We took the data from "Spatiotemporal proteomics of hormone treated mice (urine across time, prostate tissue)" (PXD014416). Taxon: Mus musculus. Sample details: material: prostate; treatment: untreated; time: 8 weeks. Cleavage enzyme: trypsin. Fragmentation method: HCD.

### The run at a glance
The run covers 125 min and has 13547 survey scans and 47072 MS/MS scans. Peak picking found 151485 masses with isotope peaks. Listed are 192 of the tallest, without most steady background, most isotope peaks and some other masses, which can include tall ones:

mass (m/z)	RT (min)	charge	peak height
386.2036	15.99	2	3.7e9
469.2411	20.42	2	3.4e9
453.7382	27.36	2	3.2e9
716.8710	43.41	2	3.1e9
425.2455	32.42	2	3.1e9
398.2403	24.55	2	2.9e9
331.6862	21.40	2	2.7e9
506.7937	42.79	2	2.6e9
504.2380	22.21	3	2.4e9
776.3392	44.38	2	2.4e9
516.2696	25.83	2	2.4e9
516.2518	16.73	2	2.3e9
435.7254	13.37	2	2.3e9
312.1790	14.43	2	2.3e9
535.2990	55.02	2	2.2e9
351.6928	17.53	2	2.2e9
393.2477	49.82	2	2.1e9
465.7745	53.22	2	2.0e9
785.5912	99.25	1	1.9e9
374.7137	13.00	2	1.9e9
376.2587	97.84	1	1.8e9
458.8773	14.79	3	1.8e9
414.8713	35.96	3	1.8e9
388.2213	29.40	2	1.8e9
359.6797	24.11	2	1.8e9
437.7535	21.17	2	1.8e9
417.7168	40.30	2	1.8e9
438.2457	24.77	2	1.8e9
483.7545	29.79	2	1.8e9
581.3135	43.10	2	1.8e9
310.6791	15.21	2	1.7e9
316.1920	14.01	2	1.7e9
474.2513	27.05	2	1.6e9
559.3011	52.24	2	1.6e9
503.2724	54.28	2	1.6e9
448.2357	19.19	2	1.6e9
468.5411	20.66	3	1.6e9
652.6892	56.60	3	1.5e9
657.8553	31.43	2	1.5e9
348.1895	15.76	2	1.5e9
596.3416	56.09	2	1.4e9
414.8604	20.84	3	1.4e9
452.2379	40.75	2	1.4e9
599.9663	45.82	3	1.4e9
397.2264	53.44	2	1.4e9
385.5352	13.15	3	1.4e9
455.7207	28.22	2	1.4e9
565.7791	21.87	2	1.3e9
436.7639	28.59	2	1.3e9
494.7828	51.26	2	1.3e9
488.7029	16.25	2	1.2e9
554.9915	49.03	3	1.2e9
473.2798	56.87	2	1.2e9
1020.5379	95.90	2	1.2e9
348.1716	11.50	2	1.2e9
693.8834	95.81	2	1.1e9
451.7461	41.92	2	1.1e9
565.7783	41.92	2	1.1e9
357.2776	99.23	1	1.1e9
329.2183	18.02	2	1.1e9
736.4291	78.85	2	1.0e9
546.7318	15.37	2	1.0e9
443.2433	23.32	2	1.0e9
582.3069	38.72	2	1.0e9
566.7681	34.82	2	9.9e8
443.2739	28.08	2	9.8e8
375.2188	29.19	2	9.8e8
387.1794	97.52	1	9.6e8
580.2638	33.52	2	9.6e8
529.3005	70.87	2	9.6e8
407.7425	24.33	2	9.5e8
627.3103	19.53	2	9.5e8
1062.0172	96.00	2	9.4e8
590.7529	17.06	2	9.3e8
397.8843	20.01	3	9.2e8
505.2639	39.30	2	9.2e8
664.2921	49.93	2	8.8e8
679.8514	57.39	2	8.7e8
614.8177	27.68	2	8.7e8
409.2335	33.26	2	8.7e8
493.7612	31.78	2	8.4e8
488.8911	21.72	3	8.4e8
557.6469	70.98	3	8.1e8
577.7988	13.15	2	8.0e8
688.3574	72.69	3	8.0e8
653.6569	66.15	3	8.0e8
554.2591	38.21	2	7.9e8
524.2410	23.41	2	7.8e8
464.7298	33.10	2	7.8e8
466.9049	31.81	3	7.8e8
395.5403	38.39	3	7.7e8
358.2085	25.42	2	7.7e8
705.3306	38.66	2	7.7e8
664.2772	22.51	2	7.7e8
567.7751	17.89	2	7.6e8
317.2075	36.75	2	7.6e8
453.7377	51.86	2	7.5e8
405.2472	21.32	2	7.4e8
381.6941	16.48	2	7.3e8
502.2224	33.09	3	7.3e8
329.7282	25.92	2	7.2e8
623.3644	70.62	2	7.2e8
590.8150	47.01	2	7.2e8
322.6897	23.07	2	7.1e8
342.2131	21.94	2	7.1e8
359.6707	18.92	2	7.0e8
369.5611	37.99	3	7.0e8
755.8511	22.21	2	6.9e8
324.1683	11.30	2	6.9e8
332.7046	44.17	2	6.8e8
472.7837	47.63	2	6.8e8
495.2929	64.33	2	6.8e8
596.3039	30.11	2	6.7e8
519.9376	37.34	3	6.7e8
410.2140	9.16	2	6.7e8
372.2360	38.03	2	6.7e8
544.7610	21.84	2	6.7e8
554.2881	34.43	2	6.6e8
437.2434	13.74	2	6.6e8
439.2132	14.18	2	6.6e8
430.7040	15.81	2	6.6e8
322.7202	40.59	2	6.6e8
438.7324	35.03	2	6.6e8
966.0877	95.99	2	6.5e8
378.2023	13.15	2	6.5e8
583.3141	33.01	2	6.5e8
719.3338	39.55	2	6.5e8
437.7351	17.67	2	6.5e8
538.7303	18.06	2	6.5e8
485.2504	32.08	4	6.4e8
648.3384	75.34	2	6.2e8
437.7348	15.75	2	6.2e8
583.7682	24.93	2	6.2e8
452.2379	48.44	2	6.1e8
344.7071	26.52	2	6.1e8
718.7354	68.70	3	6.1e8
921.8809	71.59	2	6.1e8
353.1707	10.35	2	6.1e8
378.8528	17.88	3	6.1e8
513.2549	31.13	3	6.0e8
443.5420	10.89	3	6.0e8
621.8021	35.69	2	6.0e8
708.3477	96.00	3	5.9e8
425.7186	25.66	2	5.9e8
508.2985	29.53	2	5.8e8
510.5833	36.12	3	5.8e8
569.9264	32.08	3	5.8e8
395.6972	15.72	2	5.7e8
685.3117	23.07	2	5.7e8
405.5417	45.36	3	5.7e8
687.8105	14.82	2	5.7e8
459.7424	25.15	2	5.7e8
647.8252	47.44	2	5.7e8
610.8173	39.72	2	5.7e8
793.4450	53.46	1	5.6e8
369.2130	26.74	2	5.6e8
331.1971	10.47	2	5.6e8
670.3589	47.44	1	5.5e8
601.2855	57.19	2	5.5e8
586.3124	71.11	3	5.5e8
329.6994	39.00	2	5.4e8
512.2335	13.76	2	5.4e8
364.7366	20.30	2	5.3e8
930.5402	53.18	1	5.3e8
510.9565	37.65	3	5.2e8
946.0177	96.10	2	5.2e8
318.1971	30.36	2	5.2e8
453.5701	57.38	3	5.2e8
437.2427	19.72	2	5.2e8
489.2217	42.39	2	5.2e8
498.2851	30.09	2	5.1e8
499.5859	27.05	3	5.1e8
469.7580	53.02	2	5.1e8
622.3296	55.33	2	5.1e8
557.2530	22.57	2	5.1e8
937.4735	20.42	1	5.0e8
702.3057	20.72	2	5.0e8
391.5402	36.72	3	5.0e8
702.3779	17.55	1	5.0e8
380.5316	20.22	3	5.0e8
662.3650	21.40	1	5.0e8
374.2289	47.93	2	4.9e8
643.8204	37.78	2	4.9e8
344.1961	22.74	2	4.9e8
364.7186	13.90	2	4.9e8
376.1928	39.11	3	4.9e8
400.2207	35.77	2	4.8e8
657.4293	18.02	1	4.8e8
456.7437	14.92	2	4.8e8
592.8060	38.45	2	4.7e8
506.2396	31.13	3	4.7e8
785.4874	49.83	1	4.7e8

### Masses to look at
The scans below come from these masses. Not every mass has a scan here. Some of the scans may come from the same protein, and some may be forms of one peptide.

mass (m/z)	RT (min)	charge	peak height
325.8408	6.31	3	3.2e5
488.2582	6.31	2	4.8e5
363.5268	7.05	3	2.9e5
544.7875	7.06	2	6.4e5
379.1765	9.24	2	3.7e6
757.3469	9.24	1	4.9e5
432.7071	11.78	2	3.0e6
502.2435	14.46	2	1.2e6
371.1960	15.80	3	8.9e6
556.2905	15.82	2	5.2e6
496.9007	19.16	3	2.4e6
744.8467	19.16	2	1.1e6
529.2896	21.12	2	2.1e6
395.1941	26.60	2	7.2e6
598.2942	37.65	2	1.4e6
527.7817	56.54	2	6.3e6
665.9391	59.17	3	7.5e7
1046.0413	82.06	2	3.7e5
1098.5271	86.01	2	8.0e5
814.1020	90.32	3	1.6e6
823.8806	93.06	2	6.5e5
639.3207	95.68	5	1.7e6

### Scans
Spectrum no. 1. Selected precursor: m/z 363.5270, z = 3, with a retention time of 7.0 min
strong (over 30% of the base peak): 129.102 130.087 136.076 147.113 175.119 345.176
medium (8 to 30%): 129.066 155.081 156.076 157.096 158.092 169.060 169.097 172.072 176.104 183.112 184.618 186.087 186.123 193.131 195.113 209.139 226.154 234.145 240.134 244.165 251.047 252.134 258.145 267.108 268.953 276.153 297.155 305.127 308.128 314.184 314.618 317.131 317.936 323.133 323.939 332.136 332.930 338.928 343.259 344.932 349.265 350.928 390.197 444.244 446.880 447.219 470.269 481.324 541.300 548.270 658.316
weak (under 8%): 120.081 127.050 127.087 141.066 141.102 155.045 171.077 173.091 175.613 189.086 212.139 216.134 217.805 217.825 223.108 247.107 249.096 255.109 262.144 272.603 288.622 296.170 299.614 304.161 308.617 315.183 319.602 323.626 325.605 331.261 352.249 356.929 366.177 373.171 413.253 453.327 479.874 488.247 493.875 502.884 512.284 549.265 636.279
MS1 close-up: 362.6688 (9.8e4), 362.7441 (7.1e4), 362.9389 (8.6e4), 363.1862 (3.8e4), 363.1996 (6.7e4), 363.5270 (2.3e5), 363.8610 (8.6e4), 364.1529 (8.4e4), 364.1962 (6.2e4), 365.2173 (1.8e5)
Top candidate: KGQVGATGNEK (confident)
From: Myosin light chain kinase, smooth muscle (Mylk, Q6PDN3)
Annotation:
y1+ 147.113
y2+ 276.153
y3+ 390.197
y4+ 447.219
y5+ 548.270
b2+ 186.123
b3+ 314.184
b4+ 413.253
b5+ 470.269
b6+ 541.300
y1-H2O+ 129.102
y1-NH3+ 130.087
y2-H2O+ 258.145
y3-NH3+ 373.171
y7-H2O+ 658.316
b2-NH3+ 169.097
b3-H2O+ 296.170
b3-NH3+ 297.155

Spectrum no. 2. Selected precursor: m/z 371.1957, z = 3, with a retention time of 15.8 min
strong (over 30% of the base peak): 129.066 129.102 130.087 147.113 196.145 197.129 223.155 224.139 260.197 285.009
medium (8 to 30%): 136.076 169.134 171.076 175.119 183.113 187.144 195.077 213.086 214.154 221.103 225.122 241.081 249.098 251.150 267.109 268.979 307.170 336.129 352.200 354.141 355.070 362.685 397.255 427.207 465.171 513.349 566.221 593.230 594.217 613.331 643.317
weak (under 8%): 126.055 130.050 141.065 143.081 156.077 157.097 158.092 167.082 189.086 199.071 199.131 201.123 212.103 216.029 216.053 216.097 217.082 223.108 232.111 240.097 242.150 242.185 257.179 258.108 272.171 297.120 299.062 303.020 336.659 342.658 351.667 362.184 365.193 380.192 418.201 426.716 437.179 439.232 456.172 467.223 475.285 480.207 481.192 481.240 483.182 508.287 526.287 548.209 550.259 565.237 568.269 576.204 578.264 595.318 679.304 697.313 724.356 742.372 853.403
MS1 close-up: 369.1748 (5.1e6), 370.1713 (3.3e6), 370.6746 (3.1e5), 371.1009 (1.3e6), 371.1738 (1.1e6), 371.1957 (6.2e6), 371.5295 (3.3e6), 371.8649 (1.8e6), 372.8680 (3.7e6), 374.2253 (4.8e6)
Top candidate: QIQESEHIK (confident)
From: Myosin light chain kinase, smooth muscle (Mylk, Q6PDN3)
Annotation:
y1+ 147.113
y2+ 260.197
y3+ 397.255
y3++ 199.131
y5+ 613.331
y5++ 307.170
y6+ 742.372
b2+ 242.150
y1-H2O+ 129.102
y1-NH3+ 130.087
y2-H2O+ 242.185
y4-H2O+ 508.287
y5-H2O+ 595.318
y6-H2O+ 724.356
y6-H2O++ 362.685
y7-NH3+ 853.403
y7-H2O++ 426.716
y7-NH3++ 427.207
b2-H2O+ 224.139
b2-NH3+ 225.122
b3-H2O+ 352.200
b4-H2O+ 481.240
b5-H2O+ 568.269
b6-H2O+ 697.313
a2+ 214.154
prec-H2O+++ 365.193
int(SEH-H2O) 336.129
int(SEH) 354.141
int(EHI-H2O) 362.184
int(EHI) 380.192
int(SEHI) 467.223
int(ESEH) 483.182

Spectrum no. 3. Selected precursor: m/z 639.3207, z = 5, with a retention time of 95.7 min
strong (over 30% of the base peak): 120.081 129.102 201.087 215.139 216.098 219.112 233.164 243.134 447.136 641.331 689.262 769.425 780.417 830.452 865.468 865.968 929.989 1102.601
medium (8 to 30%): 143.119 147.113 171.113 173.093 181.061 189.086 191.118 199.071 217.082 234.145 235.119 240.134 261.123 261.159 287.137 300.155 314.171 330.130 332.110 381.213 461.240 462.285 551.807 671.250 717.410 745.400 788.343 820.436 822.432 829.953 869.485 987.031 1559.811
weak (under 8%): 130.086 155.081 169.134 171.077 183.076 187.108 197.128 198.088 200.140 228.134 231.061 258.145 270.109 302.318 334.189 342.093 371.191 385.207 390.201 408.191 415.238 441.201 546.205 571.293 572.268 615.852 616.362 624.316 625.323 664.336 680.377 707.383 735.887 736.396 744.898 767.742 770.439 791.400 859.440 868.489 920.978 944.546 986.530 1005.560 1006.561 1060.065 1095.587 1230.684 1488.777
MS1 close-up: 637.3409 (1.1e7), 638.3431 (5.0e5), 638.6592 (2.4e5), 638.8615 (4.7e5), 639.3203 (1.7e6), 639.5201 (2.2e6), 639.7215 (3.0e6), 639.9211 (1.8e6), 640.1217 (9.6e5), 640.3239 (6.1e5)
Top candidate: LESEDDVSQAFLEAVAEEKPHVKPYFSK (confident)
From: Myosin light chain kinase, smooth muscle (Mylk, Q6PDN3)
Annotation:
y1+ 147.113
y2+ 234.145
y3+ 381.213
y5+ 641.331
y6+ 769.425
y7+ 868.489
y8+ 1005.560
y9+ 1102.601
y9++ 551.807
y10+ 1230.684
y10++ 615.852
y11++ 680.377
y12+ 1488.777
y12++ 744.898
y13+ 1559.811
y13++ 780.417
y14++ 829.953
y15++ 865.468
y16++ 929.989
y17++ 986.530
y18++ 1060.065
y19++ 1095.587
b2+ 243.134
b6+ 689.262
b7+ 788.343
y1-H2O+ 129.102
y1-NH3+ 130.086
y12-H2O++ 735.887
y16-H2O++ 920.978
b4-H2O+ 441.201
b6-H2O+ 671.250
a2+ 215.139
int(AV-CO) 143.119
int(AV) 171.113
int(EA-CO) 173.093
int(EA-H2O) 183.076
int(VS) 187.108
int(ES-CO) 189.086
int(AF-CO) 191.118
int(SQ-H2O) 198.088
int(ES-H2O) 199.071
int(EA) 201.087
int(SQ) 216.098
int(ES) 217.082
int(AF) 219.112
int(DD) 231.061
int(FL-CO) 233.164
int(PH) 235.119
int(EK-H2O) 240.134
int(EK) 258.145
int(PY) 261.123
int(FL) 261.159
int(SQA) 287.137
int(EAV) 300.155
int(LEA) 314.171
int(DDV) 330.130
int(SED) 332.110
int(PHV) 334.189
int(EAVA) 371.191
int(FLE) 390.201
int(PYF) 408.191
int(SEDD) 447.136
int(AFLE) 461.240
int(KPHV) 462.285
imm F 120.081
y14++ isotope 830.452
y15++ isotope 865.968
y8+ isotope 1006.561

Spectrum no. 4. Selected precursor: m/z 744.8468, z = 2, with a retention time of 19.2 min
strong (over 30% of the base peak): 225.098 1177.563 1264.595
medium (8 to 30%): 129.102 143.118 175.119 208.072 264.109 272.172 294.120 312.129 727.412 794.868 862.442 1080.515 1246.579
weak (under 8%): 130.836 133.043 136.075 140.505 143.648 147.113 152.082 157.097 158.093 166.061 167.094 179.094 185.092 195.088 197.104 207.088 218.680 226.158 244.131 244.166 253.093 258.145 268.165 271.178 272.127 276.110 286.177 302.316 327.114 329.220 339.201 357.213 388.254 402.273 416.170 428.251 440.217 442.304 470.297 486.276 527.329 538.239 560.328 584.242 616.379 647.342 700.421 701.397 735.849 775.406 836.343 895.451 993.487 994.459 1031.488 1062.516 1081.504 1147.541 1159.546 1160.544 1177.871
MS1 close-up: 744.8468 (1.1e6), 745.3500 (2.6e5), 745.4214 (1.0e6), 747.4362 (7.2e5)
Top candidate: SHSPSMSQSGSQLR (confident)
From: LIM domain only 7 (Lmo7, A0AAQ4VMW3)
Annotation:
y1+ 175.119
y6+ 647.342
y7+ 775.406
y8+ 862.442
y9+ 993.487
y10+ 1080.515
y11+ 1177.563
y12+ 1264.595
b2+ 225.098
b3+ 312.129
y1-NH3+ 158.093
y2-NH3+ 271.178
y11-H2O+ 1159.546
y11-NH3+ 1160.544
y12-H2O+ 1246.579
b2-H2O+ 207.088
b3-H2O+ 294.120
a2+ 197.104
prec-H2O++ 735.849
int(SP-CO) 157.097
int(SP) 185.092

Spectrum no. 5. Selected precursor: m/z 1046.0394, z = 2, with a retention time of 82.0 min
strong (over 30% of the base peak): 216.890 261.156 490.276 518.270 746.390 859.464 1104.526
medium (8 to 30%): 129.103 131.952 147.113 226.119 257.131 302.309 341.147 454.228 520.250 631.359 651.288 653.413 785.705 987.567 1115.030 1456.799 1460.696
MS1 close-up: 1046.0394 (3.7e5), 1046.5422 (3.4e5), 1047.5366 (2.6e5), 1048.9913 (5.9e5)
Top candidate: [Gln->pyro-Glu]-QGIVHLDLKPENIMC[Carbamidomethyl]VNK (confident)
From: Myosin light chain kinase, smooth muscle (Mylk, Q6PDN3)
Annotation:
y1+ 147.113
y2+ 261.156
y4+ 520.250
y5+ 651.288
y9+ 1104.526
y12+ 1460.696
b5+ 518.270
b6+ 631.359
b7+ 746.390
b8+ 859.464
b9+ 987.567
y1-H2O+ 129.103
a5+ 490.276
int(PEN) 341.147
int(PENI) 454.228

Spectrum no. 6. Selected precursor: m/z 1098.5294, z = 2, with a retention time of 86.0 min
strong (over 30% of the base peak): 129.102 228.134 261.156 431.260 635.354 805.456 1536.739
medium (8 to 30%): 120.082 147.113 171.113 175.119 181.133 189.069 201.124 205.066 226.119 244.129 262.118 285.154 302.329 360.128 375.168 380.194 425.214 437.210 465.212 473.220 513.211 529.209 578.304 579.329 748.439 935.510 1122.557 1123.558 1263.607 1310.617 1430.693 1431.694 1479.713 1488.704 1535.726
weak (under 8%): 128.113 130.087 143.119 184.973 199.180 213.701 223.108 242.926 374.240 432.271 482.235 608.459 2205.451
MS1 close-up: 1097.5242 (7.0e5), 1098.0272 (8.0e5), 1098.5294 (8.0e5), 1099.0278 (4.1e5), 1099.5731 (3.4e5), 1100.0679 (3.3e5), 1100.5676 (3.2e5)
Top candidate: none found

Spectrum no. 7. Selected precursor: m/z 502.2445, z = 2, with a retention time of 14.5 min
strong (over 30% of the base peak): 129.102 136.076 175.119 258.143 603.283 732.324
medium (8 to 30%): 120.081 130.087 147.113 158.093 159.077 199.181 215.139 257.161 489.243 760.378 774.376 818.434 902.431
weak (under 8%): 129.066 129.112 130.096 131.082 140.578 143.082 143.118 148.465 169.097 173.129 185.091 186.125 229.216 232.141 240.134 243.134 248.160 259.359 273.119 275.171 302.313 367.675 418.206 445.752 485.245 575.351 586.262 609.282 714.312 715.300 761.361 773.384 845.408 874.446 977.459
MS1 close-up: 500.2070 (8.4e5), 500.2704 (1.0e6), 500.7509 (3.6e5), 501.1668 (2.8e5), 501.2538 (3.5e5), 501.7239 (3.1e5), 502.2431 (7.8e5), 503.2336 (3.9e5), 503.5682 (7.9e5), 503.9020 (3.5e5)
Top candidate: TGLENAQDR (confident)
From: E3 SUMO-protein ligase RanBP2 (Ranbp2, Q9ERU9)
Annotation:
y1+ 175.119
y3+ 418.206
y4+ 489.243
y5+ 603.283
y6+ 732.324
y7+ 845.408
y8+ 902.431
b2+ 159.077
y1-NH3+ 158.093
y2-NH3+ 273.119
y5-NH3+ 586.262
y6-H2O+ 714.312
y6-NH3+ 715.300
a2+ 131.082
imm R 129.112

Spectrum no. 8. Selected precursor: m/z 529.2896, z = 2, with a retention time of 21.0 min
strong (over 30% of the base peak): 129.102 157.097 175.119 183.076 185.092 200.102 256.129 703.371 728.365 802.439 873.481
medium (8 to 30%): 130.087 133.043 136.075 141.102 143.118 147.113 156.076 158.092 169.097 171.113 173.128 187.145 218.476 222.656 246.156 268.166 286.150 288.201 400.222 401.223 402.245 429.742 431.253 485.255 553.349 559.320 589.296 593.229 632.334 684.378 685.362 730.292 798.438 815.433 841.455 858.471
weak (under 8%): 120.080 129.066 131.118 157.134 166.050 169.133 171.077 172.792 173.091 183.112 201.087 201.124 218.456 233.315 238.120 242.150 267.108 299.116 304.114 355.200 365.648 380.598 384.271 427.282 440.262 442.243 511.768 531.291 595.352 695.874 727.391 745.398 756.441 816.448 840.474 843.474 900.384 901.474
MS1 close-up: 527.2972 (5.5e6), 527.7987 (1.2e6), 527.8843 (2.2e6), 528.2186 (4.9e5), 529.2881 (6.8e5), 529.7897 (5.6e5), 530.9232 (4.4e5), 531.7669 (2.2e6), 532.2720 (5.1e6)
Top candidate: SPAVATEVQR (fairly confident)
From: Eukaryotic translation initiation factor 4 gamma 3 (Eif4g3, Q80XI3)
Annotation:
y1+ 175.119
y3+ 402.245
y4+ 531.291
y5+ 632.334
y6+ 703.371
y7+ 802.439
y8+ 873.481
b2+ 185.092
b3+ 256.129
b4+ 355.200
y1-NH3+ 158.092
y2-NH3+ 286.150
y6-H2O+ 685.362
b3-H2O+ 238.120
a2+ 157.097
int(AVA) 242.150
int(PAV) 268.166

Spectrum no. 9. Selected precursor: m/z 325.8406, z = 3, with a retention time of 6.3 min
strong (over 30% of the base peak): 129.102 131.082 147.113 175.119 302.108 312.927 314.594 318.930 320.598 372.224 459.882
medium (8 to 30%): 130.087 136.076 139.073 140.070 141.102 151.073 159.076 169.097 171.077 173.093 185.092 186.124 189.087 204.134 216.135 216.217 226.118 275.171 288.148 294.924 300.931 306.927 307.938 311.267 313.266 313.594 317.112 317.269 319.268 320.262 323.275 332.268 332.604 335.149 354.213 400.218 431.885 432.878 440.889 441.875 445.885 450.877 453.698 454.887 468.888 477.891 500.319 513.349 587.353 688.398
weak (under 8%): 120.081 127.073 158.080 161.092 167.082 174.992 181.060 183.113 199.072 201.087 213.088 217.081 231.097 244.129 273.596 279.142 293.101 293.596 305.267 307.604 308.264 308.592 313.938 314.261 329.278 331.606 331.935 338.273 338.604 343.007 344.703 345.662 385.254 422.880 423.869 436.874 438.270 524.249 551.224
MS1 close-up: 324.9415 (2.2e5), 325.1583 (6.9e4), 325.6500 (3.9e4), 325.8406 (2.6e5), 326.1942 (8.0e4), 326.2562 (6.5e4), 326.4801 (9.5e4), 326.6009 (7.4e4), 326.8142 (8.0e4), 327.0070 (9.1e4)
Top candidate: SAETSKPAGK (confident)
From: Myosin light chain kinase, smooth muscle (Mylk, Q6PDN3)
Annotation:
y1+ 147.113
y2+ 204.134
y3+ 275.171
y4+ 372.224
y5+ 500.319
y6+ 587.353
y7+ 688.398
y7++ 344.703
b2+ 159.076
y1-H2O+ 129.102
y1-NH3+ 130.087
y2-H2O+ 186.124
y4-H2O+ 354.213
y8-H2O++ 400.218
a2+ 131.082
int(PAG) 226.118

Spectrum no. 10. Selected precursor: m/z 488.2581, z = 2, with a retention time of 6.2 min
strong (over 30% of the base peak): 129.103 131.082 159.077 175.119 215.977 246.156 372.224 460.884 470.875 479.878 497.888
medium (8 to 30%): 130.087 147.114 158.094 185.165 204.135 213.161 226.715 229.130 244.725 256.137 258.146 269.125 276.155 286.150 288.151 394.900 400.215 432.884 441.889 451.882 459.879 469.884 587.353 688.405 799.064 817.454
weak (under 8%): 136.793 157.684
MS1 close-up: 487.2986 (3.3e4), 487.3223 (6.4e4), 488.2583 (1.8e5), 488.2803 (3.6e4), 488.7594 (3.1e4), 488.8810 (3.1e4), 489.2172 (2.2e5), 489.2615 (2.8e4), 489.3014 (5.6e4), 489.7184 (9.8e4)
Same neutral mass as scan 9, at another charge and at about the same time. Shared peaks include that scan's b2+, y1+, y2+, y4+, y6+ and y7+.
Top candidate: SAETSKPAGK (confident)
From: Myosin light chain kinase, smooth muscle (Mylk, Q6PDN3)
Annotation:
y1+ 147.114
y2+ 204.135
y4+ 372.224
y6+ 587.353
y7+ 688.405
y8+ 817.454
b2+ 159.077
y1-H2O+ 129.103
y1-NH3+ 130.087
y3-NH3+ 258.146
y8-H2O++ 400.215
a2+ 131.082

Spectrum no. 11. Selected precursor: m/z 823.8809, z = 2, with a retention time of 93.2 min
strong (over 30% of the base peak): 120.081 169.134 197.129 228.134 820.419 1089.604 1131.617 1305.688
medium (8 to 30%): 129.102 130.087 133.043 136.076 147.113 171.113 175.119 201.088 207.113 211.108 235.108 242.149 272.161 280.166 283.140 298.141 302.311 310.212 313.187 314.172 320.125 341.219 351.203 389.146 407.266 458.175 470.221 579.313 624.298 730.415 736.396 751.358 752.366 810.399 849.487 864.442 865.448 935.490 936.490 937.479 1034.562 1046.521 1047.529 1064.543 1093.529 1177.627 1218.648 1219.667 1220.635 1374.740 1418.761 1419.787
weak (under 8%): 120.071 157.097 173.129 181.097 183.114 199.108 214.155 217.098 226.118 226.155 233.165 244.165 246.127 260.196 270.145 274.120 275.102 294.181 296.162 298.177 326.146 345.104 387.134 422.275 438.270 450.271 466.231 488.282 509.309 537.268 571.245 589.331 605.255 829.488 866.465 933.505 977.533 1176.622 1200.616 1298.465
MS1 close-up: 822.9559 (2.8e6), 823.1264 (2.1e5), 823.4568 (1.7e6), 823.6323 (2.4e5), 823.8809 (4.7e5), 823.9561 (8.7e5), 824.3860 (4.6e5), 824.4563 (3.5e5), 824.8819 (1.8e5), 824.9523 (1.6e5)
Top candidate: DGFSFC[Carbamidomethyl]IPVSADGFK (confident)
From: E3 SUMO-protein ligase RanBP2 (Ranbp2, Q9ERU9)
Annotation:
y1+ 147.113
y2+ 294.181
y3+ 351.203
y4+ 466.231
y5+ 537.268
y6+ 624.298
y8+ 820.419
y9+ 933.505
y10+ 1093.529
b3+ 320.125
y1-H2O+ 129.102
y1-NH3+ 130.087
b4-H2O+ 389.146
imm F 120.081
imm C(cam) 133.043
Probably co-isolated: LGTPVLQALGDGDFIK, 2+, precursor 822.45. Ions: b2+ 171.113, y2+ 260.196, b3+ 272.161, y3+ 407.266, y5+ 579.313, y7+ 751.358, y8+ 864.442, y11+ 1176.622

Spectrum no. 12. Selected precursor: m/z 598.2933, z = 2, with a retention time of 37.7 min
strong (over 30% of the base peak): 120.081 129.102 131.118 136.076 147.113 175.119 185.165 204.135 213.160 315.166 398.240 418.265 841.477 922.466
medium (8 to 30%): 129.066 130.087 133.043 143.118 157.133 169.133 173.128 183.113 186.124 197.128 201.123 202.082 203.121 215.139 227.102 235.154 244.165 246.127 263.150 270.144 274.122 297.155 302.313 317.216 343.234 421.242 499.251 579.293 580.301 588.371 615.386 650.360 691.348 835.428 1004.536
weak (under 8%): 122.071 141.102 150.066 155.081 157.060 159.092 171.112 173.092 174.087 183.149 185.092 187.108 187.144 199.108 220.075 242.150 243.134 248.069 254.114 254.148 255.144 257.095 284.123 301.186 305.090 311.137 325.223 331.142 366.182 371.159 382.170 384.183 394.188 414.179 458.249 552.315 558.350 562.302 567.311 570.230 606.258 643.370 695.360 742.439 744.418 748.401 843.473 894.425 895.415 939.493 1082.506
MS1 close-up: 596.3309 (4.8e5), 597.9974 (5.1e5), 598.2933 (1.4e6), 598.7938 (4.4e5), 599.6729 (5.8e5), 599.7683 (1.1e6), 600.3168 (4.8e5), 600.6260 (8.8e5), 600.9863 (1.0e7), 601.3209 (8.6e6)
Top candidate: LC[Carbamidomethyl]SSC[Carbamidomethyl]GLTLGK (confident)
From: LIM and calponin homology domains-containing protein 1 (Limch1, Q3UH68)
Annotation:
y1+ 147.113
y2+ 204.135
y3+ 317.216
y4+ 418.265
y6+ 588.371
y7+ 748.401
y8+ 835.428
y9+ 922.466
y10+ 1082.506
b2+ 274.122
y1-H2O+ 129.102
y1-NH3+ 130.087
y2-H2O+ 186.124
y2-NH3+ 187.108
a2+ 246.127
imm C(cam) 133.043

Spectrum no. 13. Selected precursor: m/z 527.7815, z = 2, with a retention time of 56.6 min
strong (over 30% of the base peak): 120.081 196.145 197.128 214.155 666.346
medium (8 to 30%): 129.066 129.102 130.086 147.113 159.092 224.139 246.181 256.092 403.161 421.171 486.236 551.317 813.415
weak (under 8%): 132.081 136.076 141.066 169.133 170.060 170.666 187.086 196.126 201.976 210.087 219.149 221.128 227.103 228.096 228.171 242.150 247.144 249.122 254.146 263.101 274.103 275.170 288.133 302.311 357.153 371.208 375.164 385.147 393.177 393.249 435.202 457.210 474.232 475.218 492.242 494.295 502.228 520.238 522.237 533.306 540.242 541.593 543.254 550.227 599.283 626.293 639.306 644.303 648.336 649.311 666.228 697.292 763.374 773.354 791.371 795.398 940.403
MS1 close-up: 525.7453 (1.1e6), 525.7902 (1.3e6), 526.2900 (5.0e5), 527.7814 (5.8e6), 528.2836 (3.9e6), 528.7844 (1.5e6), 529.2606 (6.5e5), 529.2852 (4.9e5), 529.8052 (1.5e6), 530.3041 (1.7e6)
Top candidate: none found

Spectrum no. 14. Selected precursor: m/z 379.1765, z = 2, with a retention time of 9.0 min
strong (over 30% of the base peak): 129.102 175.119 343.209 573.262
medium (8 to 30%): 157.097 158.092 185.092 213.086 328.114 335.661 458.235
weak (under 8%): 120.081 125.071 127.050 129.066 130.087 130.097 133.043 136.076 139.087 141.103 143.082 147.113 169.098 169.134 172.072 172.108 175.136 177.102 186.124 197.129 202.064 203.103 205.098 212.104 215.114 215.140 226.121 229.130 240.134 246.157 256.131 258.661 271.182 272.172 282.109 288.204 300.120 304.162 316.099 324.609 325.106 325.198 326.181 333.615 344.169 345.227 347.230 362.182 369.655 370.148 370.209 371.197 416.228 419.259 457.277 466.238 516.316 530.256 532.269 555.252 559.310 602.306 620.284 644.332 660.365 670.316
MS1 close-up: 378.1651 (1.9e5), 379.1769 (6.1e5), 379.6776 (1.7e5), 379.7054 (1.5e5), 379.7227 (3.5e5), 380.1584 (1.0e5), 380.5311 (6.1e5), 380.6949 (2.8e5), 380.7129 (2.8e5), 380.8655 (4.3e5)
Top candidate: SPDDPAR (confident)
From: Beta-enolase (Eno3, P21550)
Annotation:
y1+ 175.119
y2+ 246.157
y3+ 343.209
y4+ 458.235
y5+ 573.262
y6+ 670.316
y6++ 335.661
b2+ 185.092
b3+ 300.120
y1-NH3+ 158.092
y2-NH3+ 229.130
y3-H2O+ 325.198
y3-NH3+ 326.181
y5-H2O+ 555.252
b3-H2O+ 282.109
a2+ 157.097
int(PA-CO) 141.103
int(PA) 169.098
int(PD) 213.086
int(PDD) 328.114

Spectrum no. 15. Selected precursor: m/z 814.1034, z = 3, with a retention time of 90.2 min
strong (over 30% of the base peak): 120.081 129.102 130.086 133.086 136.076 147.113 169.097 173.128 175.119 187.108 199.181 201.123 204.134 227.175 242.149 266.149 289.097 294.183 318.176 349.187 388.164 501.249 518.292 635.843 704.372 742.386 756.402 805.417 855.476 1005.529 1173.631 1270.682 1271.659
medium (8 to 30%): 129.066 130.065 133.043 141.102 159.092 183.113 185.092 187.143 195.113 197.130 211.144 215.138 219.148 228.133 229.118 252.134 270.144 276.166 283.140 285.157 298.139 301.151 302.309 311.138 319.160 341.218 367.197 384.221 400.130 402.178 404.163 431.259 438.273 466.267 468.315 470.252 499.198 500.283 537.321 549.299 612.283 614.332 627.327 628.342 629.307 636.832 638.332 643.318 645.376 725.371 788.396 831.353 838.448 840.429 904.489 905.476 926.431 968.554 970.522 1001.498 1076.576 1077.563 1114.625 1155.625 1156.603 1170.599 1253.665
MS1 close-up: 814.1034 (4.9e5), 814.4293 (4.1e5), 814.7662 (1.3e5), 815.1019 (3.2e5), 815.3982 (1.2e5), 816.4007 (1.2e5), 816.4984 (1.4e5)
Top candidate: LLLQC[Carbamidomethyl]QVISDPPATVTWSLNGK (confident)
From: Myosin light chain kinase, smooth muscle (Mylk, Q6PDN3)
Annotation:
y1+ 147.113
y2+ 204.134
y3+ 318.176
y4+ 431.259
y5+ 518.292
y6+ 704.372
y7+ 805.417
y8+ 904.489
y9+ 1005.529
y10+ 1076.576
y11+ 1173.631
y12+ 1270.682
y12++ 635.843
b2+ 227.175
b4+ 468.315
b5+ 628.342
b6+ 756.402
b7+ 855.476
b8+ 968.554
b10+ 1170.599
y1-H2O+ 129.102
y1-NH3+ 130.086
y2-NH3+ 187.108
y3-NH3+ 301.151
y5-H2O+ 500.283
y7-NH3+ 788.396
y11-H2O+ 1155.625
y11-NH3+ 1156.603
y12-NH3+ 1253.665
y12-NH3++ 627.327
b7-NH3+ 838.448
a2+ 199.181
int(PA-CO) 141.102
int(PA) 169.097
int(IS-CO) 173.128
int(IS-H2O) 183.113
int(PP) 195.113
int(IS) 201.123
int(QV) 228.133
int(LQ) 242.149
int(PAT-H2O) 252.134
int(PPA) 266.149
int(PAT) 270.144
int(LNG) 285.157
int(QC[Carbamidomethyl]) 289.097
int(QVI) 341.218
int(PPAT) 367.197
int(C[Carbamidomethyl]QV) 388.164
int(LQC[Carbamidomethyl]) 402.178
int(PPATV) 466.267
int(C[Carbamidomethyl]QVI) 501.249
imm C(cam) 133.043
imm W 159.092

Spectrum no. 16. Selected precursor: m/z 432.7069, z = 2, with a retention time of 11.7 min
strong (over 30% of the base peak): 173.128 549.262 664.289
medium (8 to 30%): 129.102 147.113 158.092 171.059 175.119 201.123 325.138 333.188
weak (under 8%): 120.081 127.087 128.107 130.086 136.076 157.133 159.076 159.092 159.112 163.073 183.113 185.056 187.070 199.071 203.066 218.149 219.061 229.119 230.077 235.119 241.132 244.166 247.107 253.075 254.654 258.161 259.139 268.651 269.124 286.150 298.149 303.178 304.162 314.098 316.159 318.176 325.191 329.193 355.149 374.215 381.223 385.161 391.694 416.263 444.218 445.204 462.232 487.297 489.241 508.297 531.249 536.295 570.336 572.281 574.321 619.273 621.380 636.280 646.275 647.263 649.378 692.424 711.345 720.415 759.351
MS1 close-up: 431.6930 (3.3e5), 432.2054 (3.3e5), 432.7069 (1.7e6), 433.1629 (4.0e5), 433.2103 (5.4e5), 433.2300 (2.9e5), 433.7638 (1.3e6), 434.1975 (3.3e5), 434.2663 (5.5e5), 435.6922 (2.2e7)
Top candidate: SLDSEGTR (confident)
From: LIM domain only 7 (Lmo7, A0AAQ4VMW3)
Annotation:
y1+ 175.119
y3+ 333.188
y4+ 462.232
y5+ 549.262
y6+ 664.289
b2+ 201.123
y1-NH3+ 158.092
y2-NH3+ 259.139
y3-NH3+ 316.159
y4-H2O+ 444.218
y4-NH3+ 445.204
y5-H2O+ 531.249
y6-H2O+ 646.275
y6-NH3+ 647.263
b2-H2O+ 183.113
a2+ 173.128
int(GT) 159.076
int(DS-H2O) 185.056
int(EG) 187.070
int(DS) 203.066
int(LD) 229.119

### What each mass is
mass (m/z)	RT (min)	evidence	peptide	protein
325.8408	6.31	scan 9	SAETSKPAGK	Mylk
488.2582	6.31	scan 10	SAETSKPAGK	Mylk
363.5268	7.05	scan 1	KGQVGATGNEK	Mylk
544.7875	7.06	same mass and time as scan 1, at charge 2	KGQVGATGNEK	Mylk
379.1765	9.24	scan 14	SPDDPAR	Eno3
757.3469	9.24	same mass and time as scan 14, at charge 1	SPDDPAR	Eno3
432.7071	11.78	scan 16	SLDSEGTR	Lmo7
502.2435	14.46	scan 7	TGLENAQDR	Ranbp2
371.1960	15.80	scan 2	QIQESEHIK	Mylk
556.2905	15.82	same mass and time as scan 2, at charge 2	QIQESEHIK	Mylk
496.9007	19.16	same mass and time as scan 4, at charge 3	SHSPSMSQSGSQLR	Lmo7
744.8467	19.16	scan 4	SHSPSMSQSGSQLR	Lmo7
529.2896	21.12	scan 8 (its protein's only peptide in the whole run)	SPAVATEVQR	Eif4g3 (rests on one peptide)
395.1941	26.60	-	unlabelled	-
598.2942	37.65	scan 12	LC[Carbamidomethyl]SSC[Carbamidomethyl]GLTLGK	Limch1
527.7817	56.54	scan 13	unlabelled	-
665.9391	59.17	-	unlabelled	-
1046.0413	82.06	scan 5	[Gln->pyro-Glu]-QGIVHLDLKPENIMC[Carbamidomethyl]VNK	Mylk
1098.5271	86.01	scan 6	unlabelled	-
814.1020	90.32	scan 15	LLLQC[Carbamidomethyl]QVISDPPATVTWSLNGK	Mylk
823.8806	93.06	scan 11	DGFSFC[Carbamidomethyl]IPVSADGFK	Ranbp2
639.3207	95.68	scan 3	LESEDDVSQAFLEAVAEEKPHVKPYFSK	Mylk

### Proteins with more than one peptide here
- Scans 1, 2, 3, 5, 9, 10 and 15: 6 peptides of Myosin light chain kinase, smooth muscle (Mylk, Q6PDN3). These scans cover residues 1078-1087, 1101-1111, 1137-1158, 1299-1307, 1601-1618 and 1808-1835 of its 1941 residues.
- Scans 4 and 16: 2 peptides of LIM domain only 7 (Lmo7, A0AAQ4VMW3). These scans cover residues 1317-1324 and 1621-1634 of its 1713 residues.
- Scans 7 and 11: 2 peptides of E3 SUMO-protein ligase RanBP2 (Ranbp2, Q9ERU9). These scans cover residues 1394-1402 and 1722-1736 of its 3053 residues.